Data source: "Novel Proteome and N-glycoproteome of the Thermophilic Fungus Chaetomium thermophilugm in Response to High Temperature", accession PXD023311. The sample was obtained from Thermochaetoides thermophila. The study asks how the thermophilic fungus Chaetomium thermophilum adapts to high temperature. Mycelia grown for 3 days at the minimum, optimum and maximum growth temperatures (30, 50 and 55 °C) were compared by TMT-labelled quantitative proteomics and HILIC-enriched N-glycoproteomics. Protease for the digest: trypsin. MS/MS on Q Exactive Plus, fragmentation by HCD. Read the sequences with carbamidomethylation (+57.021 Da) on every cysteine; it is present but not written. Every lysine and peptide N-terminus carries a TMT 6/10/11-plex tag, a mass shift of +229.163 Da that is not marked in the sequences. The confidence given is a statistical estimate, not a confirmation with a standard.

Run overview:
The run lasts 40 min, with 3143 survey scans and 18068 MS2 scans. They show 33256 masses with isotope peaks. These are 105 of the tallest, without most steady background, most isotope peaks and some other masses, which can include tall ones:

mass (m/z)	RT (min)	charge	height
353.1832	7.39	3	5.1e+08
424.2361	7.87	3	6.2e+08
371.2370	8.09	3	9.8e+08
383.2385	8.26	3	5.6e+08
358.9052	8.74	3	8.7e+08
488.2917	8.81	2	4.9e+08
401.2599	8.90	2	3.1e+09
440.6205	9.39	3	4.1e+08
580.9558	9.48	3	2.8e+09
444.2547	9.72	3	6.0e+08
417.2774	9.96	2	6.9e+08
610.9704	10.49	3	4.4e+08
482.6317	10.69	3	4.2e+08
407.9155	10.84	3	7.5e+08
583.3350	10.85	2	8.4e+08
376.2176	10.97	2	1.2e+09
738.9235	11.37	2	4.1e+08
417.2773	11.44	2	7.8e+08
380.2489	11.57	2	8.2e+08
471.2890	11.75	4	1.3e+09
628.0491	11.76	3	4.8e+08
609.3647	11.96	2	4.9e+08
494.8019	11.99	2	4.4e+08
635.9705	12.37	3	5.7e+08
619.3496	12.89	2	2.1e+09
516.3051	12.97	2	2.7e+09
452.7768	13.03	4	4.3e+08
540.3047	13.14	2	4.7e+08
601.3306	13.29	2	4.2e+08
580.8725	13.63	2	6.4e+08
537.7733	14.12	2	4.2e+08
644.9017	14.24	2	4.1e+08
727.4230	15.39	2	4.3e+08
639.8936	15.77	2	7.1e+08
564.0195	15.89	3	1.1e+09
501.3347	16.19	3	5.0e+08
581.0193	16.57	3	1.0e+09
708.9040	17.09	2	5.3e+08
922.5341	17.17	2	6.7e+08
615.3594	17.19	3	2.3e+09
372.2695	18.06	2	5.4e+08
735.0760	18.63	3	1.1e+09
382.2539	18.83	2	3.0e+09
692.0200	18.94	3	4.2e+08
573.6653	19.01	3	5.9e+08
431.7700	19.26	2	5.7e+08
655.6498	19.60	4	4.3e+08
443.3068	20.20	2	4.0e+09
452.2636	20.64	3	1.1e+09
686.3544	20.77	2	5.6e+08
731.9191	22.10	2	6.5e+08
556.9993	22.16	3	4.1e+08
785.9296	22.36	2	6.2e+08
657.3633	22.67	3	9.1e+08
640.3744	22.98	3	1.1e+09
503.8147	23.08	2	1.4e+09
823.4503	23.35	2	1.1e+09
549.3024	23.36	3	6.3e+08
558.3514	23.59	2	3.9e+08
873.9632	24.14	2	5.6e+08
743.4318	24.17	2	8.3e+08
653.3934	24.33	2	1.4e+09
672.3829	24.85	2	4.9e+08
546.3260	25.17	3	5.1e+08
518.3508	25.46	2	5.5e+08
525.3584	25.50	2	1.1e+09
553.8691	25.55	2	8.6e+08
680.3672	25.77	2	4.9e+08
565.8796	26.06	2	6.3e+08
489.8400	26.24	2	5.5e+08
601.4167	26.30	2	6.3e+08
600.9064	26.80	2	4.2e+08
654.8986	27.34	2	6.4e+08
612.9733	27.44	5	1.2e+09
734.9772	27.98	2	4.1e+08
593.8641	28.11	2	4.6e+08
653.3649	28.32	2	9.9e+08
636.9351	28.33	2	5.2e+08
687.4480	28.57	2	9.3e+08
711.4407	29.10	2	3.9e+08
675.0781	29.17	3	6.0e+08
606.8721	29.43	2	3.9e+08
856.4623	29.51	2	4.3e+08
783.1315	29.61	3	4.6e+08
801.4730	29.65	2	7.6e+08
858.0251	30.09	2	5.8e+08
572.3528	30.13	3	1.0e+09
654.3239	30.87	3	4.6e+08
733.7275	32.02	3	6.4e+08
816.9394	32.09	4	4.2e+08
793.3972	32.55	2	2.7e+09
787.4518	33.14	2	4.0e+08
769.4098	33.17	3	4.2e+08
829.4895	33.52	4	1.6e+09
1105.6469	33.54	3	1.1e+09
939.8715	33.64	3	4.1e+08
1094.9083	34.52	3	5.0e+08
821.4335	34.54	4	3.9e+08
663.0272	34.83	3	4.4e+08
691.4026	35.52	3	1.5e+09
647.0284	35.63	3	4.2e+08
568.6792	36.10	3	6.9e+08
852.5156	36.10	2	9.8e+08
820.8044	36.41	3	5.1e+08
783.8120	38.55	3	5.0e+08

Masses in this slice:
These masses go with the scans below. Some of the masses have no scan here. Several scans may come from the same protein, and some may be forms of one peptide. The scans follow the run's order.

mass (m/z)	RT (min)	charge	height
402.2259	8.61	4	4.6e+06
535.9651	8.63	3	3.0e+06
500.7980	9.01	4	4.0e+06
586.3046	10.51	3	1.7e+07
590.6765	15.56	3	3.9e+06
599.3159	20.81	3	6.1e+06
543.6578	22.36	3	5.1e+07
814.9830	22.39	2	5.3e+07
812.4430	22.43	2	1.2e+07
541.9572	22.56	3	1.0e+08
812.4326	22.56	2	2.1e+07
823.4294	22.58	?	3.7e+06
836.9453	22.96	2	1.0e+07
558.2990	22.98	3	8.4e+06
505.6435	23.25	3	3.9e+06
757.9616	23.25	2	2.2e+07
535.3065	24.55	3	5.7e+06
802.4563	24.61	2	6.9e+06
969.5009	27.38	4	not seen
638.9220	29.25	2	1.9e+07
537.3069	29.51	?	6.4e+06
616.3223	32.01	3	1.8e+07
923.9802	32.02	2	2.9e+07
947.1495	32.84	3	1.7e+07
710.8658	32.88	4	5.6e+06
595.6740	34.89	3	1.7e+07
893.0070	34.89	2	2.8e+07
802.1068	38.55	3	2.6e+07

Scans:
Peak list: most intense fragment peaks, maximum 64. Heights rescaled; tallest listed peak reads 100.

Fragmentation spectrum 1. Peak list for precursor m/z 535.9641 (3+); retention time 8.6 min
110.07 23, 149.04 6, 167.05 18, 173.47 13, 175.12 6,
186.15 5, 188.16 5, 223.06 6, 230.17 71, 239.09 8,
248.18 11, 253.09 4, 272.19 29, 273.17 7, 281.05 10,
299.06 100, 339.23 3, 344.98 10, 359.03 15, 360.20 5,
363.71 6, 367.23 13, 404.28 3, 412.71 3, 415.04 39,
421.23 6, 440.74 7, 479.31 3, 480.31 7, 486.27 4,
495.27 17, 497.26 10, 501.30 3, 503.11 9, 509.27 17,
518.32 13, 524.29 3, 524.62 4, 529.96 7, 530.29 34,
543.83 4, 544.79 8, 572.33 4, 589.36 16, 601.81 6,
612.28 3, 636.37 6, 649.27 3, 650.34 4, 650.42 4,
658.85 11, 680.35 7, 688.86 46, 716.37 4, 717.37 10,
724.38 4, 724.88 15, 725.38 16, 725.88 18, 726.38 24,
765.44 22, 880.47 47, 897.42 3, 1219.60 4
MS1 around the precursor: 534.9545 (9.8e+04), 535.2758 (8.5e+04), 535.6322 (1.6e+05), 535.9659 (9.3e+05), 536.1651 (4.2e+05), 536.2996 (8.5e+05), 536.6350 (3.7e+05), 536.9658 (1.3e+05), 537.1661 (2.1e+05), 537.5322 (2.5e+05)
Peptide call: KLQEEQGCR 90%
Peak annotations: 175.12 y1, 649.27 y5, 479.31 b4++, 543.83 b5++, 636.37 b7++, 529.96 prec-H2O+++, 530.29 prec-NH3+++, 230.17 whole tag

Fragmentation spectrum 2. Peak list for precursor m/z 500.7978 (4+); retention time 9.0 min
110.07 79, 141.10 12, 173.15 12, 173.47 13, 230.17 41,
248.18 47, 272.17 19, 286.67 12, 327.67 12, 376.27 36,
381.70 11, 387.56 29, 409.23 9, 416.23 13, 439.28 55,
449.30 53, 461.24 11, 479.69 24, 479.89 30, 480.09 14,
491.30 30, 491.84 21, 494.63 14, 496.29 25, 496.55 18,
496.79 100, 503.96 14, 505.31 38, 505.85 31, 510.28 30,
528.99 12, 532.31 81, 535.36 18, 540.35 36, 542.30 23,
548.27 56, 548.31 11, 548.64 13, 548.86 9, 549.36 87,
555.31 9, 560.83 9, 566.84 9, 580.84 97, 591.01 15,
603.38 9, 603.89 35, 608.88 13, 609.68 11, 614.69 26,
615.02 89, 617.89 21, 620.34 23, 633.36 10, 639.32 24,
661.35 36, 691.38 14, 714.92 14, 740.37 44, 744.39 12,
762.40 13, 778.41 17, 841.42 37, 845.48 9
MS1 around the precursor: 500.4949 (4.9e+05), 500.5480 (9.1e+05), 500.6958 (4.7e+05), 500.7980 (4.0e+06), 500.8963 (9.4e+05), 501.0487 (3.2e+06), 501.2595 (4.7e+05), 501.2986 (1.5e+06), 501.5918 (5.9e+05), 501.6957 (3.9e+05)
Peptide call: ADRPKPVSAEDK 99%
Peak annotations: 376.27 y1, 491.30 y2, 620.34 y3, 691.38 y4, 778.41 y5, 714.92 y9++, 528.99 y10+++, 416.23 b2, 286.67 b3++, 503.96 b10+++, 542.30 b11+++, 555.31 b3-NH3, 505.31 b5-NH3++, 496.29 prec-H2O++++, 230.17 whole tag, 496.55 prec-H2O++++ 13C

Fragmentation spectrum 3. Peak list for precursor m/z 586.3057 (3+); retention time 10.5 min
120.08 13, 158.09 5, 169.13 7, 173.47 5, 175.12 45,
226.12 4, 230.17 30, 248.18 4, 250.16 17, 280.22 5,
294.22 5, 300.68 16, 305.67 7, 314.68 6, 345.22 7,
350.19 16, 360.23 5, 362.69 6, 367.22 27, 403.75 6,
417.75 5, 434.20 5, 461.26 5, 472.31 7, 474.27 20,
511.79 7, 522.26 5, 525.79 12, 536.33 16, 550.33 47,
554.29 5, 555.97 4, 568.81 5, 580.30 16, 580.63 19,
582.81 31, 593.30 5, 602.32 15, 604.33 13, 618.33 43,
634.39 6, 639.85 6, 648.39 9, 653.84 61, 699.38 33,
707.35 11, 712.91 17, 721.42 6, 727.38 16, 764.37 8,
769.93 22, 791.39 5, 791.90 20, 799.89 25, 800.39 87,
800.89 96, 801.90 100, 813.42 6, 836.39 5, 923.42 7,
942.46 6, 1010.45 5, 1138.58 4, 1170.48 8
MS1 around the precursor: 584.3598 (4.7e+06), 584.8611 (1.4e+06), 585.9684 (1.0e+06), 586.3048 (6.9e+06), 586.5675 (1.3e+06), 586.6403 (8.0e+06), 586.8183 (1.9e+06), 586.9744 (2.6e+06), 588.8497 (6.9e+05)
Peptide call: KCSSENAAFER 99%
Peak annotations: 175.12 y1, 226.12 y3++, 522.26 y4, 593.30 y5, 707.35 y6, 836.39 y7, 923.42 y8, 1010.45 y9, 1170.48 y10, 294.22 b1++, 417.75 b3++, 461.26 b4++, 525.79 b5++, 582.81 b6++, 618.33 b7++, 653.84 b8++, 727.38 b9++, 791.90 b10++, 158.09 y1-NH3, 434.20 y3-NH3, 580.30 prec-H2O+++, 580.63 prec-NH3+++, 120.08 F immonium, 230.17 whole tag

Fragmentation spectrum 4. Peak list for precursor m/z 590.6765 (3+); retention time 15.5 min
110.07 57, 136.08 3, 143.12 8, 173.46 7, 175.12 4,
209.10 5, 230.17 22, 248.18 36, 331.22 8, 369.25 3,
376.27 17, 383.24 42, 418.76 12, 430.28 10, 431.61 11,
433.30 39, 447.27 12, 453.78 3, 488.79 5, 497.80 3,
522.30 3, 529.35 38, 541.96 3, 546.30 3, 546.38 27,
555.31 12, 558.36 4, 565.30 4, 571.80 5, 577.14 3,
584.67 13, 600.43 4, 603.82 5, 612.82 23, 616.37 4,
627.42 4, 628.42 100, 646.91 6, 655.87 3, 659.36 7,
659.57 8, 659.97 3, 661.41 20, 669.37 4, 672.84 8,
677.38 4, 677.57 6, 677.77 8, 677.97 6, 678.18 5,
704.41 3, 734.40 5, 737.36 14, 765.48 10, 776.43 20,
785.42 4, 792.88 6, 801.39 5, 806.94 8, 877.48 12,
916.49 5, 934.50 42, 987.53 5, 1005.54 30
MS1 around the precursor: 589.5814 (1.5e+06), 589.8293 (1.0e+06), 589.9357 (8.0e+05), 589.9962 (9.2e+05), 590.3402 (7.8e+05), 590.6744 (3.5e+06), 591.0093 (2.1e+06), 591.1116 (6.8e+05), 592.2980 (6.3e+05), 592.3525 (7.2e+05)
Peptide call: TVVVHAGTDDLGK 99%
Peak annotations: 376.27 y1, 433.30 y2, 546.38 y3, 661.41 y4, 776.43 y5, 877.48 y6, 934.50 y7, 1005.54 y8, 571.80 y9++, 331.22 b1, 430.28 b2, 529.35 b3, 628.42 b4, 765.48 b5, 383.24 b5++, 418.76 b6++, 447.27 b7++, 497.80 b8++, 555.31 b9++, 612.82 b10++, 669.37 b11++, 916.49 y7-H2O, 987.53 y8-H2O, 488.79 b8-H2O++, 546.30 b9-H2O++, 603.82 b10-H2O++, 600.43 a4, 584.67 prec-H2O+++, 209.10 int. HA, 110.07 H immonium, 230.17 whole tag

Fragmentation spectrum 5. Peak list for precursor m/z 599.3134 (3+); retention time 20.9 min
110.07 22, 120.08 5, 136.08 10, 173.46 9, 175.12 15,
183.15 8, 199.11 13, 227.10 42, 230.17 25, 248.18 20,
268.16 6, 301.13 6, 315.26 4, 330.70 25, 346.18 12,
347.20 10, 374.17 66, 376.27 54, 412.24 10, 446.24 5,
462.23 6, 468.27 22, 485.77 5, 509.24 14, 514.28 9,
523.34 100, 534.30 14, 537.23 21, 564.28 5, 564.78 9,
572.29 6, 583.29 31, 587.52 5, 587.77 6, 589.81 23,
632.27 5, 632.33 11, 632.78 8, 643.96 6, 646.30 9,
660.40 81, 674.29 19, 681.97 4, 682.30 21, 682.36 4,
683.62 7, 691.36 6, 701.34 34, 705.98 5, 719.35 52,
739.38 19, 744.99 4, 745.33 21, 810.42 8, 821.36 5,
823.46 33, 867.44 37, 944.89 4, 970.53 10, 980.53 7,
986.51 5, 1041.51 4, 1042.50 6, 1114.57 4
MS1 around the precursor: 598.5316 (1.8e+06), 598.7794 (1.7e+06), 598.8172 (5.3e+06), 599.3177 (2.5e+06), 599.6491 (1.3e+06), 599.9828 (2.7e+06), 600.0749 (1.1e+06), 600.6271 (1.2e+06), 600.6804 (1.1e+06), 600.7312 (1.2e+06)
Peptide call: DTWSPLGAGVN(+0.98)GHVR 99%
Peak annotations: 175.12 y1, 468.27 y4, 583.29 y5, 682.36 y6, 739.38 y7, 810.42 y8, 867.44 y9, 980.53 y10, 446.24 b2, 632.33 b3, 719.35 b4, 986.51 b7, 1114.57 b9, 701.34 b4-H2O, 691.36 a4, 268.16 int. PLG, 110.07 H immonium, 230.17 whole tag

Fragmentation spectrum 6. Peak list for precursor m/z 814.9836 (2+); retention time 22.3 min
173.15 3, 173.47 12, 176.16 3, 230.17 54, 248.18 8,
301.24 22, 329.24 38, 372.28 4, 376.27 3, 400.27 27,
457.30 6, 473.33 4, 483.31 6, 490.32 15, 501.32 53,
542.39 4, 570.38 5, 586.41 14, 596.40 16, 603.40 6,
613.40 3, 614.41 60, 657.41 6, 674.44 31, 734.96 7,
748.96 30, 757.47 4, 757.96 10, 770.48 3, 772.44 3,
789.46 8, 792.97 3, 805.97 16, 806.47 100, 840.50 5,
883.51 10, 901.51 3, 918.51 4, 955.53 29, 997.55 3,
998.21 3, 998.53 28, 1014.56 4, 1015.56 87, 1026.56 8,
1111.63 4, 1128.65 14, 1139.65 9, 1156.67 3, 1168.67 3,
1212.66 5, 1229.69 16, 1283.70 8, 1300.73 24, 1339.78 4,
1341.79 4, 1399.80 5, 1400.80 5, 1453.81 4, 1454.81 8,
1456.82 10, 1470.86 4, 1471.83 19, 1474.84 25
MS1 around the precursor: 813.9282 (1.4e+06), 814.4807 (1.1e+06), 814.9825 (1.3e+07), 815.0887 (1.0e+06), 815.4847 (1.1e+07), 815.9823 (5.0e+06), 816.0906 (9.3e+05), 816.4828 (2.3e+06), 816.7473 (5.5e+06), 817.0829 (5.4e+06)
Peptide call: VATLPEDALKN 99%
Peak annotations: 490.32 y2, 603.40 y3, 674.44 y4, 789.46 y5, 918.51 y6, 1015.56 y7, 1128.65 y8, 1229.69 y9, 1300.73 y10, 329.24 b1, 400.27 b2, 501.32 b3, 614.41 b4, 840.50 b6, 955.53 b7, 1026.56 b8, 1139.65 b9, 748.96 b10++, 657.41 y4-NH3, 772.44 y5-NH3, 997.55 y7-H2O, 998.53 y7-NH3, 1212.66 y9-NH3, 1283.70 y10-NH3, 483.31 b3-H2O, 596.40 b4-H2O, 301.24 a1, 372.28 a2, 473.33 a3, 586.41 a4, 805.97 prec-H2O++, 806.47 prec-NH3++, 542.39 int. ALK, 883.51 int. PEDALK, 230.17 whole tag

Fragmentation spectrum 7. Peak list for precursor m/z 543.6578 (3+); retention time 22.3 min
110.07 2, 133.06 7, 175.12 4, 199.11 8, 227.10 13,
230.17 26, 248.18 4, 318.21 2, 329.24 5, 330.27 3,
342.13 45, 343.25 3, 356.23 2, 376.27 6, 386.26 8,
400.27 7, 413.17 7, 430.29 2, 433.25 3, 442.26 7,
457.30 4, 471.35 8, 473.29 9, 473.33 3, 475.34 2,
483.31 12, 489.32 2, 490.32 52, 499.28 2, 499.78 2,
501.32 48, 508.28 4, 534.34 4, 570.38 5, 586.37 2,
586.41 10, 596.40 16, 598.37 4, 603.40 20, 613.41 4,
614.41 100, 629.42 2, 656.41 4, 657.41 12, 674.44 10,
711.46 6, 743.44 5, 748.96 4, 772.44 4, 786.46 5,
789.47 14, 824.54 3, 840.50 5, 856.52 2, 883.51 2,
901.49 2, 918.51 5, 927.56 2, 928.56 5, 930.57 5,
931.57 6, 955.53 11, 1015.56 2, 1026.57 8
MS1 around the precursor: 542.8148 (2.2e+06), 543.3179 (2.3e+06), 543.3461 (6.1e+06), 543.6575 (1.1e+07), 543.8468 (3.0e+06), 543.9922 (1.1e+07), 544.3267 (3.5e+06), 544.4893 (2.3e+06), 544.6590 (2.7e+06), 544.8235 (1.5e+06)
The same neutral mass as scan 6, in a different charge state and at about the same time. Shared peaks include that scan's b8, b10++, y2, y3, y4, y5, y6 and y7.
Peptide call: VATLPEDALKN 99%
Peak annotations: 133.06 y1, 490.32 y2, 603.40 y3, 674.44 y4, 789.47 y5, 918.51 y6, 1015.56 y7, 508.28 y7++, 329.24 b1, 400.27 b2, 501.32 b3, 614.41 b4, 711.46 b5, 840.50 b6, 955.53 b7, 1026.57 b8, 748.96 b10++, 473.29 y2-NH3, 586.37 y3-NH3, 657.41 y4-NH3, 772.44 y5-NH3, 901.49 y6-NH3, 499.28 y7-H2O++, 483.31 b3-H2O, 596.40 b4-H2O, 473.33 a3, 586.41 a4, 199.11 int. PE-CO, 227.10 int. PE, 342.13 int. PED, 413.17 int. PEDA, 471.35 int. LK, 883.51 int. PEDALK, 230.17 whole tag, 499.78 y7-H2O++ 13C
Probably mixed in: LSPALLSR (2+), giving 175.12 y1, 430.29 b2, 598.37 b4, 656.41 y6, 743.44 y7, 824.54 b6

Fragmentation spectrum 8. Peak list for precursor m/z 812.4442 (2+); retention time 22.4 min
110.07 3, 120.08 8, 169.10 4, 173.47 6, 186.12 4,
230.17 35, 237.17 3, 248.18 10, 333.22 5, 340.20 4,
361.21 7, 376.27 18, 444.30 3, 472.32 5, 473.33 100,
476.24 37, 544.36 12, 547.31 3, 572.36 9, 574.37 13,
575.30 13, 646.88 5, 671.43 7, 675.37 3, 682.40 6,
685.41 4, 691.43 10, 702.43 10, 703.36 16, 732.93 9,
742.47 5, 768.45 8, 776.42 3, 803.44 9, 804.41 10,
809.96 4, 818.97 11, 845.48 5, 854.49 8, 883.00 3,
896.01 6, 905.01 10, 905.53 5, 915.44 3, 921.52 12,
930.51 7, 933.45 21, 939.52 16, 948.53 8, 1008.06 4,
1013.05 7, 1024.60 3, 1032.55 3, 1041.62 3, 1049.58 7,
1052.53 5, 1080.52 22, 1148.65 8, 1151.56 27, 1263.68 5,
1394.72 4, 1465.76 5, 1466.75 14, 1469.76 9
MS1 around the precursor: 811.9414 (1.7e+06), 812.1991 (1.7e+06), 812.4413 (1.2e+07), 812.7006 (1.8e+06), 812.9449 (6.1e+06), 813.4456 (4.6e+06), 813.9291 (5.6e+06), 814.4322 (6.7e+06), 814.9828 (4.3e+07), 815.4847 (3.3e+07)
Peptide call: MDVQTEFAPK 99%
Peak annotations: 376.27 y1, 473.33 y2, 544.36 y3, 691.43 y4, 921.52 y6, 1049.58 y7, 1148.65 y8, 1263.68 y9, 361.21 b1, 476.24 b2, 575.30 b3, 703.36 b4, 804.41 b5, 933.45 b6, 1080.52 b7, 1151.56 b8, 1032.55 y7-NH3, 915.44 b6-H2O, 333.22 a1, 547.31 a3, 675.37 a4, 776.42 a5, 1052.53 a7, 803.44 prec-H2O++, 169.10 int. AP, 120.08 F immonium, 230.17 whole tag

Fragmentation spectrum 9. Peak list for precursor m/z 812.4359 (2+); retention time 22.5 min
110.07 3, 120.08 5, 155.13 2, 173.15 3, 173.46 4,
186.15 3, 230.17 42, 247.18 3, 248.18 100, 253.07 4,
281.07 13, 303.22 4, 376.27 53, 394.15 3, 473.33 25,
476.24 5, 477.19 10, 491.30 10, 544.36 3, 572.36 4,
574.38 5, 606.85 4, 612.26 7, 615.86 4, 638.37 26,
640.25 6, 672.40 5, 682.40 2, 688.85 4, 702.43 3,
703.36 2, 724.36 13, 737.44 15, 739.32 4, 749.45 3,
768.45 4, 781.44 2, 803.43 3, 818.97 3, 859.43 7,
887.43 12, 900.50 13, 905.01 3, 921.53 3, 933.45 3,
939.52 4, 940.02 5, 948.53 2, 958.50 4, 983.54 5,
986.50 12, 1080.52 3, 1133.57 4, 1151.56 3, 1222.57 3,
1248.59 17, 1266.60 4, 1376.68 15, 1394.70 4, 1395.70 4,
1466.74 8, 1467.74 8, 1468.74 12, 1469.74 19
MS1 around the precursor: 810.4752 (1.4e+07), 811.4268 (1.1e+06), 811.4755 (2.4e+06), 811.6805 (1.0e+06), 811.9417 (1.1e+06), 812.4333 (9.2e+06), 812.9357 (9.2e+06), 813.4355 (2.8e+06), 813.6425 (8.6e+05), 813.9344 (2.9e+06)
Same precursor as scan 8 and at about the same time. Shared peaks include scan 8's b4, b6, b7, b8, y1, y2, y3 and y6.
Peptide call: MDVQTEFAPK 90%
Peak annotations: 376.27 y1, 473.33 y2, 544.36 y3, 921.53 y6, 476.24 b2, 703.36 b4, 933.45 b6, 1080.52 b7, 1151.56 b8, 120.08 F immonium, 230.17 whole tag

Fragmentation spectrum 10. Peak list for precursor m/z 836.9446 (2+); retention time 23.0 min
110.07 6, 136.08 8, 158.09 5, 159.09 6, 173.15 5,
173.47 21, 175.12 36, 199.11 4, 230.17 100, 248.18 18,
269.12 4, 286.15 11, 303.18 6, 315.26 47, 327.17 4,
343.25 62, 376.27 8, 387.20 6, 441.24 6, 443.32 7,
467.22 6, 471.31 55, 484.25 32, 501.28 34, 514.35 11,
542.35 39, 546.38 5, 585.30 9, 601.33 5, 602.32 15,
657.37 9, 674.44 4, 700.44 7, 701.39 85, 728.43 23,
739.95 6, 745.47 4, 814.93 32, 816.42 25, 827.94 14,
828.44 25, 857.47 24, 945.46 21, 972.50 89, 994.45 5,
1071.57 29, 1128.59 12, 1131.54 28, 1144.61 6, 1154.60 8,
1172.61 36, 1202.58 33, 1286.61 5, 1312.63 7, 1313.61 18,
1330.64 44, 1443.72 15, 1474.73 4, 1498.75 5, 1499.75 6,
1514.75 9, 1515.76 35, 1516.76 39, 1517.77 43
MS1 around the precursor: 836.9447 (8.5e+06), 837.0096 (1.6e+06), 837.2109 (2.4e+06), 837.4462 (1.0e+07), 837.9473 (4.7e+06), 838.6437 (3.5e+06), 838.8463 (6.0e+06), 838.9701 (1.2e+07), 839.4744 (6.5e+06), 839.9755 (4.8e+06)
Peptide call: IQAWEDVTPTQR 99%
Peak annotations: 175.12 y1, 303.18 y2, 501.28 y4, 602.32 y5, 701.39 y6, 816.42 y7, 945.46 y8, 1131.54 y9, 1202.58 y10, 1330.64 y11, 343.25 b1, 471.31 b2, 542.35 b3, 728.43 b4, 857.47 b5, 972.50 b6, 1071.57 b7, 1172.61 b8, 158.09 y1-NH3, 286.15 y2-NH3, 387.20 y3-NH3, 484.25 y4-NH3, 585.30 y5-NH3, 1312.63 y11-H2O, 1313.61 y11-NH3, 1154.60 b8-H2O, 315.26 a1, 443.32 a2, 514.35 a3, 700.44 a4, 1144.61 a8, 827.94 prec-H2O++, 828.44 prec-NH3++, 199.11 int. TP, 327.17 int. PTQ, 159.09 W immonium, 230.17 whole tag

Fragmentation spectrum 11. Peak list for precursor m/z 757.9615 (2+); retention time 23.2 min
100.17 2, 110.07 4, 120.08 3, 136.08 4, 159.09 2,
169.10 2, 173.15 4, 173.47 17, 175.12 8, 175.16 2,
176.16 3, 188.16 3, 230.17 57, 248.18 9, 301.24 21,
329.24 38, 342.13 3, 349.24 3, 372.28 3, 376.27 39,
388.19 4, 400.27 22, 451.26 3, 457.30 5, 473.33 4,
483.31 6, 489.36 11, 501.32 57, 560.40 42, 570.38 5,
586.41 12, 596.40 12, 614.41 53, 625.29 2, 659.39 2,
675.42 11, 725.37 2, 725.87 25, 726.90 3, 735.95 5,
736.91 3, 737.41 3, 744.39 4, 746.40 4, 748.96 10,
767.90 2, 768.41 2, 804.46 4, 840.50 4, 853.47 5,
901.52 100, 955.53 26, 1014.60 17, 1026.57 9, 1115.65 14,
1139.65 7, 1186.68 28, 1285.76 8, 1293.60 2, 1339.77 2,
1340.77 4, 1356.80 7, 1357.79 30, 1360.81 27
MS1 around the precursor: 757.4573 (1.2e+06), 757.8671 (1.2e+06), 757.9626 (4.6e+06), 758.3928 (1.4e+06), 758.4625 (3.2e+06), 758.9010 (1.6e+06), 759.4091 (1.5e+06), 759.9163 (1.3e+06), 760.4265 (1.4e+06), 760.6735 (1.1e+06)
Against scan 7, this peptide measures about 114.04 Da lighter. The peaks in common include that scan's b1, b2, b3, b4, b6, b7 and b8. Shifted by that mass: scan 7's y2 to 376.27 (y1 here), y3 to 489.36 (y2 here), y4 to 560.40 (y3 here), y5 to 675.42 (y4 here), y6 to 804.46 (y5 here).
Peptide call: VATLPEDALK 99%
Peak annotations: 376.27 y1, 489.36 y2, 560.40 y3, 675.42 y4, 804.46 y5, 901.52 y6, 451.26 y6++, 1014.60 y7, 1115.65 y8, 1186.68 y9, 329.24 b1, 400.27 b2, 501.32 b3, 614.41 b4, 840.50 b6, 955.53 b7, 1026.57 b8, 1139.65 b9, 483.31 b3-H2O, 596.40 b4-H2O, 301.24 a1, 372.28 a2, 473.33 a3, 586.41 a4, 748.96 prec-H2O++, 342.13 int. PED, 230.17 whole tag

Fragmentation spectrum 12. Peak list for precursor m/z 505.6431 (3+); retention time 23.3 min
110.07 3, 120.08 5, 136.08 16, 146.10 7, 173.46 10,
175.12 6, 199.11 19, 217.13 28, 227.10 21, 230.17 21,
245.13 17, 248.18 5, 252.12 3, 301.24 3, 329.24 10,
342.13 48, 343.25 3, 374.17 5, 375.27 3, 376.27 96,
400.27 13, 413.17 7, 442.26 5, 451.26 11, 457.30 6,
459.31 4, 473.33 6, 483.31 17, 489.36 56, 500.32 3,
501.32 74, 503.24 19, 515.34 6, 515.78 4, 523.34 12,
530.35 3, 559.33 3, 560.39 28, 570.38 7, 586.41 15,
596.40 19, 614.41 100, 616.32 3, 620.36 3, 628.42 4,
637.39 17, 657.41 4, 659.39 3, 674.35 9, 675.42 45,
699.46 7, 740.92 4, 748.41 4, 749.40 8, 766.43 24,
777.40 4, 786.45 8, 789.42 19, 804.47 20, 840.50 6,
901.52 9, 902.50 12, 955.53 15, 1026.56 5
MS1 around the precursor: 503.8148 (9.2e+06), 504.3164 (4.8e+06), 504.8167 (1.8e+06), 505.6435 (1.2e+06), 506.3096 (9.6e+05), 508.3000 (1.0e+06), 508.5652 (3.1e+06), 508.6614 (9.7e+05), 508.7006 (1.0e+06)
Same neutral mass as scan 11, at another charge and at about the same time. The peaks in common include that scan's b8, y1, y2, y3, y4, y5, y6 and y6++.
Peptide call: VATLPEDALK 99%
Peak annotations: 376.27 y1, 489.36 y2, 560.39 y3, 675.42 y4, 804.47 y5, 901.52 y6, 451.26 y6++, 329.24 b1, 400.27 b2, 501.32 b3, 614.41 b4, 840.50 b6, 955.53 b7, 1026.56 b8, 657.41 y4-H2O, 786.45 y5-H2O, 442.26 y6-H2O++, 483.31 b3-H2O, 596.40 b4-H2O, 301.24 a1, 473.33 a3, 586.41 a4, 199.11 int. PE-CO, 227.10 int. PE, 342.13 int. PED, 413.17 int. PEDA, 230.17 whole tag

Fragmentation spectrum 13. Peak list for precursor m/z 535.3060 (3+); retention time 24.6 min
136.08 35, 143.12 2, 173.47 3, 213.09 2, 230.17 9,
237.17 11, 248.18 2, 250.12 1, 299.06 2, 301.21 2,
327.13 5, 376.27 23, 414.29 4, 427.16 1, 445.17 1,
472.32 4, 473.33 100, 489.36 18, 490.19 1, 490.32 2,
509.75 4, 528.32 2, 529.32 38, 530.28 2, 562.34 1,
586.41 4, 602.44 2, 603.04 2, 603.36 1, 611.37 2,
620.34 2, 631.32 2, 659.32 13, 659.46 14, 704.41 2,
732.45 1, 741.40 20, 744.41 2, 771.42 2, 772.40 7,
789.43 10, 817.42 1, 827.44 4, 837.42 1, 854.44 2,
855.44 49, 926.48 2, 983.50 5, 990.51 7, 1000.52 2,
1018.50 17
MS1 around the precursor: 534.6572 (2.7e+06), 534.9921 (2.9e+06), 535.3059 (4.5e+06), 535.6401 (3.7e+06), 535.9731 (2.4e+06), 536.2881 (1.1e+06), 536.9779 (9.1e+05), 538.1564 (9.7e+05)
Peptide call: AIDPDNYIPK 99%
Peak annotations: 376.27 y1, 473.33 y2, 237.17 y2++, 586.41 y3, 301.21 b1, 414.29 b2, 529.32 b3, 741.40 b5, 855.44 b6, 1018.50 b7, 732.45 y4-NH3, 837.42 b6-H2O, 827.44 a6, 990.51 a7, 213.09 int. DP, 327.13 int. PDN, 490.19 int. PDNY, 136.08 Y immonium, 230.17 whole tag

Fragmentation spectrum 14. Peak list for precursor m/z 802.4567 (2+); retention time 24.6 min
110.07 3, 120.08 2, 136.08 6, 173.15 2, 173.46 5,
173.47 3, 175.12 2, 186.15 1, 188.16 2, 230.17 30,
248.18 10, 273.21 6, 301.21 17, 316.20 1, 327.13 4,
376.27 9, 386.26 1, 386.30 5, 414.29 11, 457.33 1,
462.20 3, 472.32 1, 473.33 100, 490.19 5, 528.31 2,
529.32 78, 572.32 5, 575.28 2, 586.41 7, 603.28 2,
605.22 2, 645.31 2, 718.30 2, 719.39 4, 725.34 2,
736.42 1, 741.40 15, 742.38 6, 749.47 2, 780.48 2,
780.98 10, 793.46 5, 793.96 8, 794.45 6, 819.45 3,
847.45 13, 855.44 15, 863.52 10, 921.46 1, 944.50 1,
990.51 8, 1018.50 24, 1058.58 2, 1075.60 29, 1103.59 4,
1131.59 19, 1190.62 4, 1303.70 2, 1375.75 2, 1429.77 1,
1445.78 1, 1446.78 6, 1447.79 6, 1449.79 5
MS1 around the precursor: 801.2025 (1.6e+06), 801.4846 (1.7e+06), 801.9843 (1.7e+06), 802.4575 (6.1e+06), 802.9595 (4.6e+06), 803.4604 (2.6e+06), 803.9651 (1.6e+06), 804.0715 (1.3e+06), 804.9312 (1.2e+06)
Same neutral mass as scan 13, in a different charge state and at about the same time. Recurring here: scan 13's b2, b3, b5, b6, b7, y1, y2 and y3.
Peptide call: AIDPDNYIPK 99%
Peak annotations: 376.27 y1, 473.33 y2, 586.41 y3, 749.47 y4, 863.52 y5, 1075.60 y7, 1190.62 y8, 1303.70 y9, 301.21 b1, 414.29 b2, 529.32 b3, 741.40 b5, 855.44 b6, 1018.50 b7, 1131.59 b8, 1058.58 y7-NH3, 273.21 a1, 386.30 a2, 990.51 a7, 1103.59 a8, 793.46 prec-H2O++, 327.13 int. PDN, 490.19 int. PDNY, 603.28 int. PDNYI, 136.08 Y immonium, 230.17 whole tag, 793.96 prec-H2O++ 13C

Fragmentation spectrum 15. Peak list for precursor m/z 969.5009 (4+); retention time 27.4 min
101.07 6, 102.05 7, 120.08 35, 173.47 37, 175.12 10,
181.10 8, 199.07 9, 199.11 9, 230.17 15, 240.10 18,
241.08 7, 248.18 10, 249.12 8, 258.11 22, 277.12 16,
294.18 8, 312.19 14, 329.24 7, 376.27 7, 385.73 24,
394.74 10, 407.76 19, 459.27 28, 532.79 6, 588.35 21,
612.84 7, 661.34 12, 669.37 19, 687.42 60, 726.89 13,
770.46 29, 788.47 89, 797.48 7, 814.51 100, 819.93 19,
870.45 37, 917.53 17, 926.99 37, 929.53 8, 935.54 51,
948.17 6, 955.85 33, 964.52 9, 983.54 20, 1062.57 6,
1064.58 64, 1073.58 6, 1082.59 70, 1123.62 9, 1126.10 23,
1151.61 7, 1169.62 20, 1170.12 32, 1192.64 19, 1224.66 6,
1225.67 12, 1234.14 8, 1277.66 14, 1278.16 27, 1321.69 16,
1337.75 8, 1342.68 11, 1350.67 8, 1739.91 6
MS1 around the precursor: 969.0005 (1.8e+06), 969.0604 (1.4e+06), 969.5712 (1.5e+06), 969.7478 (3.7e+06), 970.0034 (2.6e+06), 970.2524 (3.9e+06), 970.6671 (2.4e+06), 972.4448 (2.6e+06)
Peptide call: VTGTVTFEQESESSPTIITWDITGHDPNAKR 99%
Peak annotations: 175.12 y1, 814.51 y5, 407.76 y5++, 929.53 y6, 1123.62 y8, 1224.66 y9, 612.84 y9++, 1337.75 y10, 669.37 y10++, 726.89 y11++, 819.93 y12++, 1739.91 y13, 870.45 y13++, 926.99 y14++, 983.54 y15++, 1082.59 y17++, 1126.10 y18++, 1169.62 y19++, 1234.14 y20++, 1277.66 y21++, 329.24 b1, 588.35 b4, 687.42 b5, 788.47 b6, 935.54 b7, 1064.58 b8, 1192.64 b9, 1321.69 b10, 797.48 y5-NH3, 1073.58 y17-H2O++, 770.46 b6-H2O, 917.53 b7-H2O, 181.10 int. PT-H2O, 199.11 int. PT, 240.10 int. EQ-H2O, 249.12 int. TF, 258.11 int. EQ, 277.12 int. FE, 294.18 int. PTI-H2O, 312.19 int. PTI, 101.07 Q immonium, 102.05 E immonium, 120.08 F immonium, 230.17 whole tag, 1170.12 y19++ 13C, 1278.16 y21++ 13C

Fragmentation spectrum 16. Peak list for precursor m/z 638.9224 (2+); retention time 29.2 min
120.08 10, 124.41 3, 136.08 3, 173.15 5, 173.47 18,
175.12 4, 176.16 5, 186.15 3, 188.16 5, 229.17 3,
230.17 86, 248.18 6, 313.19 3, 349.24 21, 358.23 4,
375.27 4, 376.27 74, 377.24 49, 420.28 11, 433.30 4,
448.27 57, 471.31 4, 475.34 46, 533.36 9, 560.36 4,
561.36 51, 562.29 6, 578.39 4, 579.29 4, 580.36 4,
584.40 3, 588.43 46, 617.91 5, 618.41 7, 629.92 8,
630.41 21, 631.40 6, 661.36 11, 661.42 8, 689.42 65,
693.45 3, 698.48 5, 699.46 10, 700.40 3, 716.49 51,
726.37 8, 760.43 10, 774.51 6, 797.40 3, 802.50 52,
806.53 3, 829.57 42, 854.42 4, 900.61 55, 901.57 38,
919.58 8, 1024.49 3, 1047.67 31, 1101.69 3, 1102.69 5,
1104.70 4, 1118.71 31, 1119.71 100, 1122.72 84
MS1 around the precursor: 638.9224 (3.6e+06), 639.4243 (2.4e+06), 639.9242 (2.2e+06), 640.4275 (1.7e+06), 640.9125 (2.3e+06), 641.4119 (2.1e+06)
Peptide call: FALQLVK 99%
Peak annotations: 376.27 y1, 475.34 y2, 588.43 y3, 716.49 y4, 829.57 y5, 900.61 y6, 377.24 b1, 448.27 b2, 561.36 b3, 689.42 b4, 802.50 b5, 901.57 b6, 698.48 y4-H2O, 699.46 y4-NH3, 349.24 a1, 420.28 a2, 533.36 a3, 661.42 a4, 774.51 a5, 629.92 prec-H2O++, 630.41 prec-NH3++, 313.19 int. ALQ, 120.08 F immonium, 230.17 whole tag

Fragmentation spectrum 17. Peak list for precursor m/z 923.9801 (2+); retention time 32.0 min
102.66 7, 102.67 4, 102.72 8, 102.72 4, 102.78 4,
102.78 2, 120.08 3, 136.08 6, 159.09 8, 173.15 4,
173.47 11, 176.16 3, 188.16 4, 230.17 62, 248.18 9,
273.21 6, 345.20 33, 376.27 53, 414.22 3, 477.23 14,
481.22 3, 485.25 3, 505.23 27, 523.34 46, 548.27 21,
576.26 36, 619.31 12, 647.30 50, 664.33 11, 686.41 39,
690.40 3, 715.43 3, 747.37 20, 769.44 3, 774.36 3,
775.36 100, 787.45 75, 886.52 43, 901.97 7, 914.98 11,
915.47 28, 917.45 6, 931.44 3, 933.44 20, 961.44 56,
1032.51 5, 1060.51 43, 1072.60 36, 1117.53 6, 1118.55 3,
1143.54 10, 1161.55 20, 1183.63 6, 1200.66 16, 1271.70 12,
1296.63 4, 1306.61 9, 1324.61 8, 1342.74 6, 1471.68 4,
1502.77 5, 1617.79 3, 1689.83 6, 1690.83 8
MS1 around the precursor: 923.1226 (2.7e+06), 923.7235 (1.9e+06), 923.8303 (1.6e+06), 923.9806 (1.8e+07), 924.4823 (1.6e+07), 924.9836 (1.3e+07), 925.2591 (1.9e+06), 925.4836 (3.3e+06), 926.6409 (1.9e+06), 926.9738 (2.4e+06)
Peptide call: DCAAQWVTYFK 99%
Peak annotations: 376.27 y1, 523.34 y2, 686.41 y3, 787.45 y4, 886.52 y5, 1072.60 y6, 1200.66 y7, 1271.70 y8, 1342.74 y9, 1502.77 y10, 345.20 b1, 505.23 b2, 576.26 b3, 647.30 b4, 775.36 b5, 961.44 b6, 1060.51 b7, 1161.55 b8, 1324.61 b9, 1471.68 b10, 769.44 y4-H2O, 1183.63 y7-NH3, 1143.54 b8-H2O, 1306.61 b9-H2O, 477.23 a2, 548.27 a3, 619.31 a4, 747.37 a5, 933.44 a6, 1032.51 a7, 1296.63 a9, 914.98 prec-H2O++, 915.47 prec-NH3++, 414.22 int. QWV, 485.25 int. AQWV, 120.08 F immonium, 136.08 Y immonium, 159.09 W immonium, 230.17 whole tag

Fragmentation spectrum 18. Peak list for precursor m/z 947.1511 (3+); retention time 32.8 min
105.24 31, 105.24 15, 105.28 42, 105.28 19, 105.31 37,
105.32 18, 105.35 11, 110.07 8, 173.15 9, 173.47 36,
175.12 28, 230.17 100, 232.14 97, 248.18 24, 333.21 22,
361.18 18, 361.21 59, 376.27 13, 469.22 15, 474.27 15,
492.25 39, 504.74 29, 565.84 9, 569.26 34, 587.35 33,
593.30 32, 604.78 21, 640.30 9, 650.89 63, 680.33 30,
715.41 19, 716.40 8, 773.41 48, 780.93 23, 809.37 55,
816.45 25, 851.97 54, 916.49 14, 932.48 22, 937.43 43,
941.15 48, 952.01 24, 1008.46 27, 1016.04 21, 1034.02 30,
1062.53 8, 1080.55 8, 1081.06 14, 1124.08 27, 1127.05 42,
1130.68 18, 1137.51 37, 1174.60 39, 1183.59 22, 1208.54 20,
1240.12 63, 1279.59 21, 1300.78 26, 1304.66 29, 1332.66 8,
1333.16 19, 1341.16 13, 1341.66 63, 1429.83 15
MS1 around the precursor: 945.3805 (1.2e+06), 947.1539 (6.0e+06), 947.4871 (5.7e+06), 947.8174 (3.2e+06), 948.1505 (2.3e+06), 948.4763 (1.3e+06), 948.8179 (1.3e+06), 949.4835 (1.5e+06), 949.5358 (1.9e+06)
Peptide call: MMTSEQAEAAMEGLKGEIIEGR 99%
Peak annotations: 175.12 y1, 232.14 y2, 361.18 y3, 474.27 y4, 587.35 y5, 716.40 y6, 773.41 y7, 1130.68 y8, 565.84 y8++, 1300.78 y10, 650.89 y10++, 1429.83 y11, 715.41 y11++, 780.93 y12++, 816.45 y13++, 851.97 y14++, 916.49 y15++, 952.01 y16++, 1016.04 y17++, 1080.55 y18++, 1124.08 y19++, 1174.60 y20++, 361.21 b1, 492.25 b2, 593.30 b3, 680.33 b4, 809.37 b5, 937.43 b6, 1008.46 b7, 1137.51 b8, 1208.54 b9, 1279.59 b10, 1034.02 b15++, 1062.53 b16++, 1127.05 b17++, 1183.59 b18++, 1240.12 b19++, 1304.66 b20++, 1333.16 b21++, 333.21 a1, 941.15 prec-H2O+++, 230.17 whole tag, 1081.06 y18++ 13C

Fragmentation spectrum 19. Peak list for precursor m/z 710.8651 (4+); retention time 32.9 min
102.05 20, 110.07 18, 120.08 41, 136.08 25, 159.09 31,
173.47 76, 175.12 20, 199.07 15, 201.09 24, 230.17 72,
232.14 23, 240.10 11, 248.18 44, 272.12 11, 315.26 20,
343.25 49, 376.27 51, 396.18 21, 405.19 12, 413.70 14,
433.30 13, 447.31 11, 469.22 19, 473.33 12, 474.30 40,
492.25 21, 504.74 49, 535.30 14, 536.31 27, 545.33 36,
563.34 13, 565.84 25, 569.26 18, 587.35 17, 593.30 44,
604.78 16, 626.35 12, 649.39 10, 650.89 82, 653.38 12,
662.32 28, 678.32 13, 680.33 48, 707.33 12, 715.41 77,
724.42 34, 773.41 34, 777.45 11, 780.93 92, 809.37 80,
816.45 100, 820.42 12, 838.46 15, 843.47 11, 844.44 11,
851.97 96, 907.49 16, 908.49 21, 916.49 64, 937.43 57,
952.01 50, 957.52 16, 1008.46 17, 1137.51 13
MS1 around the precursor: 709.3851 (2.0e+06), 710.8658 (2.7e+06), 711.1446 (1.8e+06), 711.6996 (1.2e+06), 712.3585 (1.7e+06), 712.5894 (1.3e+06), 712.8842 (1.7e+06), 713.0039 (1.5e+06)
Peptide call: MMTSEQAEAAMEGLKGEIIEGR isolated at M+1 99%
Peak annotations: 175.12 y1, 232.14 y2, 587.35 y5, 773.41 y7, 565.84 y8++, 650.89 y10++, 715.41 y11++, 780.93 y12++, 816.45 y13++, 851.97 y14++, 916.49 y15++, 952.01 y16++, 492.25 b2, 593.30 b3, 680.33 b4, 809.37 b5, 937.43 b6, 1008.46 b7, 1137.51 b8, 907.49 y15-H2O++, 662.32 b4-H2O, 201.09 int. AE, 272.12 int. AEA, 102.05 E immonium, 230.17 whole tag

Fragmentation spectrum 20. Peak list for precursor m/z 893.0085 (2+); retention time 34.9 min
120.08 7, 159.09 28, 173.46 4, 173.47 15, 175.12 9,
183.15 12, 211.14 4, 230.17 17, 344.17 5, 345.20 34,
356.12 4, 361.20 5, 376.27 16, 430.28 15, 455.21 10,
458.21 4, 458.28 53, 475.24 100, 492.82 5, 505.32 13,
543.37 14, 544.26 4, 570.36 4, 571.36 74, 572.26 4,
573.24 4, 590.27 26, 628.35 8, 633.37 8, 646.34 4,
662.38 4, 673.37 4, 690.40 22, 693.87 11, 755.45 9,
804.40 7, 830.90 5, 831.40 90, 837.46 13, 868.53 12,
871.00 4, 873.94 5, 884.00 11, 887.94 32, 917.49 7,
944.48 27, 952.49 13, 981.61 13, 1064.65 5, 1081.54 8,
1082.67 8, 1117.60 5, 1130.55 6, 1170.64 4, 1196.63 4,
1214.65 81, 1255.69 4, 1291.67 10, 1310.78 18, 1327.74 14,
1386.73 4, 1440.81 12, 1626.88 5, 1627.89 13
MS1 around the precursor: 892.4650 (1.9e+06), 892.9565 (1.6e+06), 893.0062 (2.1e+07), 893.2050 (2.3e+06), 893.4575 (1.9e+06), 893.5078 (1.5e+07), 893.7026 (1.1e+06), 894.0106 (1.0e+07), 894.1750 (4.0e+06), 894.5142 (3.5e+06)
Peptide call: DLLPSLLTLN(+0.98)NWR 99%
Peak annotations: 175.12 y1, 361.20 y2, 475.24 y3, 590.27 y4, 804.40 y6, 917.49 y7, 1117.60 y9, 1214.65 y10, 1327.74 y11, 1440.81 y12, 345.20 b1, 458.28 b2, 571.36 b3, 755.45 b5, 868.53 b6, 981.61 b7, 1082.67 b8, 1310.78 b10, 344.17 y2-NH3, 458.21 y3-NH3, 572.26 y4-H2O, 573.24 y4-NH3, 1196.63 y10-H2O, 1064.65 b8-H2O, 430.28 a2, 543.37 a3, 884.00 prec-H2O++, 183.15 int. LP-CO, 211.14 int. LP, 159.09 W immonium, 230.17 whole tag

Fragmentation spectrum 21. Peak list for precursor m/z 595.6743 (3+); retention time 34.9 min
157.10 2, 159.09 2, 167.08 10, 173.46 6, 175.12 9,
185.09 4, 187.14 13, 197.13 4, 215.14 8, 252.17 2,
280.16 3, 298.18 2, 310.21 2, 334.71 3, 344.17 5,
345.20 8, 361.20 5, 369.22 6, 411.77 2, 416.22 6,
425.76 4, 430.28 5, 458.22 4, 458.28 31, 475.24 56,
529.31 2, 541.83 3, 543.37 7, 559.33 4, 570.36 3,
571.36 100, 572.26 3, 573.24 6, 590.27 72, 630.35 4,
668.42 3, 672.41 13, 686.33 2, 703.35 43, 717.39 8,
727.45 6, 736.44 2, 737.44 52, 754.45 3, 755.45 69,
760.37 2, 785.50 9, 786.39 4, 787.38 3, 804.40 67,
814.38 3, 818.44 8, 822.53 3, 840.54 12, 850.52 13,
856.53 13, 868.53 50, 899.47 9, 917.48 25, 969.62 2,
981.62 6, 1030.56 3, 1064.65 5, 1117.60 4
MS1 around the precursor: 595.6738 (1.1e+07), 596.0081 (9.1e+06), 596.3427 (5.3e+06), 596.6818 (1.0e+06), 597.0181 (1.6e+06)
Same neutral mass as scan 20, at another charge and at about the same time. Shared peaks include scan 20's b7, y1, y2, y3, y4, y6, y7 and y9.
Peptide call: DLLPSLLTLN(+0.98)NWR 99%
Peak annotations: 175.12 y1, 361.20 y2, 475.24 y3, 590.27 y4, 703.35 y5, 804.40 y6, 917.48 y7, 1030.56 y8, 1117.60 y9, 345.20 b1, 458.28 b2, 571.36 b3, 668.42 b4, 755.45 b5, 868.53 b6, 981.62 b7, 344.17 y2-NH3, 458.22 y3-NH3, 572.26 y4-H2O, 573.24 y4-NH3, 686.33 y5-NH3, 786.39 y6-H2O, 787.38 y6-NH3, 899.47 y7-H2O, 737.44 b5-H2O, 850.52 b6-H2O, 1064.65 b8-H2O, 430.28 a2, 543.37 a3, 727.45 a5, 840.54 a6, 157.10 int. PS-CO, 167.08 int. PS-H2O, 185.09 int. PS, 187.14 int. LT-CO, 197.13 int. LT-H2O, 215.14 int. LT, 280.16 int. LPS-H2O, 298.18 int. LPS, 159.09 W immonium

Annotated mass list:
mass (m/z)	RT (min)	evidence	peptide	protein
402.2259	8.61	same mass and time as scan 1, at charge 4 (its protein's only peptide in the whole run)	KLQEEQGCR	Inositolphosphotransferase Aur1/Ipt1 domain-containing protein (G0RZR4) (rests on one peptide)
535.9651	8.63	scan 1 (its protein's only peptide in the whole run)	KLQEEQGCR	Inositolphosphotransferase Aur1/Ipt1 domain-containing protein (G0RZR4) (rests on one peptide)
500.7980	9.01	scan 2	ADRPKPVSAEDK	Phenylalanine--tRNA ligase alpha subunit (G0S6W7)
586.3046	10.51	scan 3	KCSSENAAFER	Oxidoreductase-like protein (G0S2C0)
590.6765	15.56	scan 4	TVVVHAGTDDLGK	Superoxide dismutase [Cu-Zn] (G0S1F8)
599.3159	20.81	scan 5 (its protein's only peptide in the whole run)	DTWSPLGAGVN(+0.98)GHVR	Cellular morphogenesis protein (G0RZM5) (rests on one peptide)
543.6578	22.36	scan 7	VATLPEDALKN	Saccharopine dehydrogenase [NAD(+), L-lysine-forming] (G0SF14)
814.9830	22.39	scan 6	VATLPEDALKN	Saccharopine dehydrogenase [NAD(+), L-lysine-forming] (G0SF14)
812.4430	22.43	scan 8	MDVQTEFAPK	Oxidoreductase-like protein (G0S2C0)
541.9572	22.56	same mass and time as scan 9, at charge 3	MDVQTEFAPK	Oxidoreductase-like protein (G0S2C0)
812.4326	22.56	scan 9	MDVQTEFAPK	Oxidoreductase-like protein (G0S2C0)
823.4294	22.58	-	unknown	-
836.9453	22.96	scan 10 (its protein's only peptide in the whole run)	IQAWEDVTPTQR	SNAP receptor-like protein (G0S236) (rests on one peptide)
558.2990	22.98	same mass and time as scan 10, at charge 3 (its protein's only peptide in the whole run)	IQAWEDVTPTQR	SNAP receptor-like protein (G0S236) (rests on one peptide)
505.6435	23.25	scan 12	VATLPEDALK	Saccharopine dehydrogenase [NAD(+), L-lysine-forming] (G0SF14)
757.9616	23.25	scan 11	VATLPEDALK	Saccharopine dehydrogenase [NAD(+), L-lysine-forming] (G0SF14)
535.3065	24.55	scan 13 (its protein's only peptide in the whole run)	AIDPDNYIPK	Uncharacterized protein (G0SI16) (rests on one peptide)
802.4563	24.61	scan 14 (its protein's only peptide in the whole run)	AIDPDNYIPK	Uncharacterized protein (G0SI16) (rests on one peptide)
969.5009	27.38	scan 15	VTGTVTFEQESESSPTIITWDITGHDPNAKR	Superoxide dismutase [Cu-Zn] (G0S1F8)
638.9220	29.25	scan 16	FALQLVK	Phenylalanine--tRNA ligase alpha subunit (G0S6W7)
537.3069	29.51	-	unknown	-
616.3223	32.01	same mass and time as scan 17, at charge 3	DCAAQWVTYFK	Oxidoreductase-like protein (G0S2C0)
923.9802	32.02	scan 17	DCAAQWVTYFK	Oxidoreductase-like protein (G0S2C0)
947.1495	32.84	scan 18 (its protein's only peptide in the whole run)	MMTSEQAEAAMEGLKGEIIEGR	RRM domain-containing protein (G0SE27) (rests on one peptide)
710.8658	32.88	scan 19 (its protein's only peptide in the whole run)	MMTSEQAEAAMEGLKGEIIEGR isolated at M+1	RRM domain-containing protein (G0SE27) (rests on one peptide)
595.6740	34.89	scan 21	DLLPSLLTLN(+0.98)NWR	Saccharopine dehydrogenase [NAD(+), L-lysine-forming] (G0SF14)
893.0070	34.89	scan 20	DLLPSLLTLN(+0.98)NWR	Saccharopine dehydrogenase [NAD(+), L-lysine-forming] (G0SF14)
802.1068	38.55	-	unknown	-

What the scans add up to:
- Scans 2 and 16: 2 peptides of Phenylalanine--tRNA ligase alpha subunit (CTHT_0027130, G0S6W7, Chaetomium thermophilum). These scans cover residues 154-160 and 265-276 of its 492 residues.
- Scans 3, 8, 9 and 17: 3 peptides of Oxidoreductase-like protein (CTHT_0016700, G0S2C0, Chaetomium thermophilum). These scans cover residues 62-83 and 107-116 of its 118 residues.
- Scans 4 and 15: 2 peptides of Superoxide dismutase [Cu-Zn] (CTHT_0013440, G0S1F8, Chaetomium thermophilum). These scans cover residues 14-44 and 117-129 of its 154 residues.
- Scans 6, 7, 11, 12, 20 and 21: 3 peptides of Saccharopine dehydrogenase [NAD(+), L-lysine-forming] (CTHT_0060440, G0SF14, Chaetomium thermophilum). These scans cover residues 354-366 and 382-392 of its 392 residues.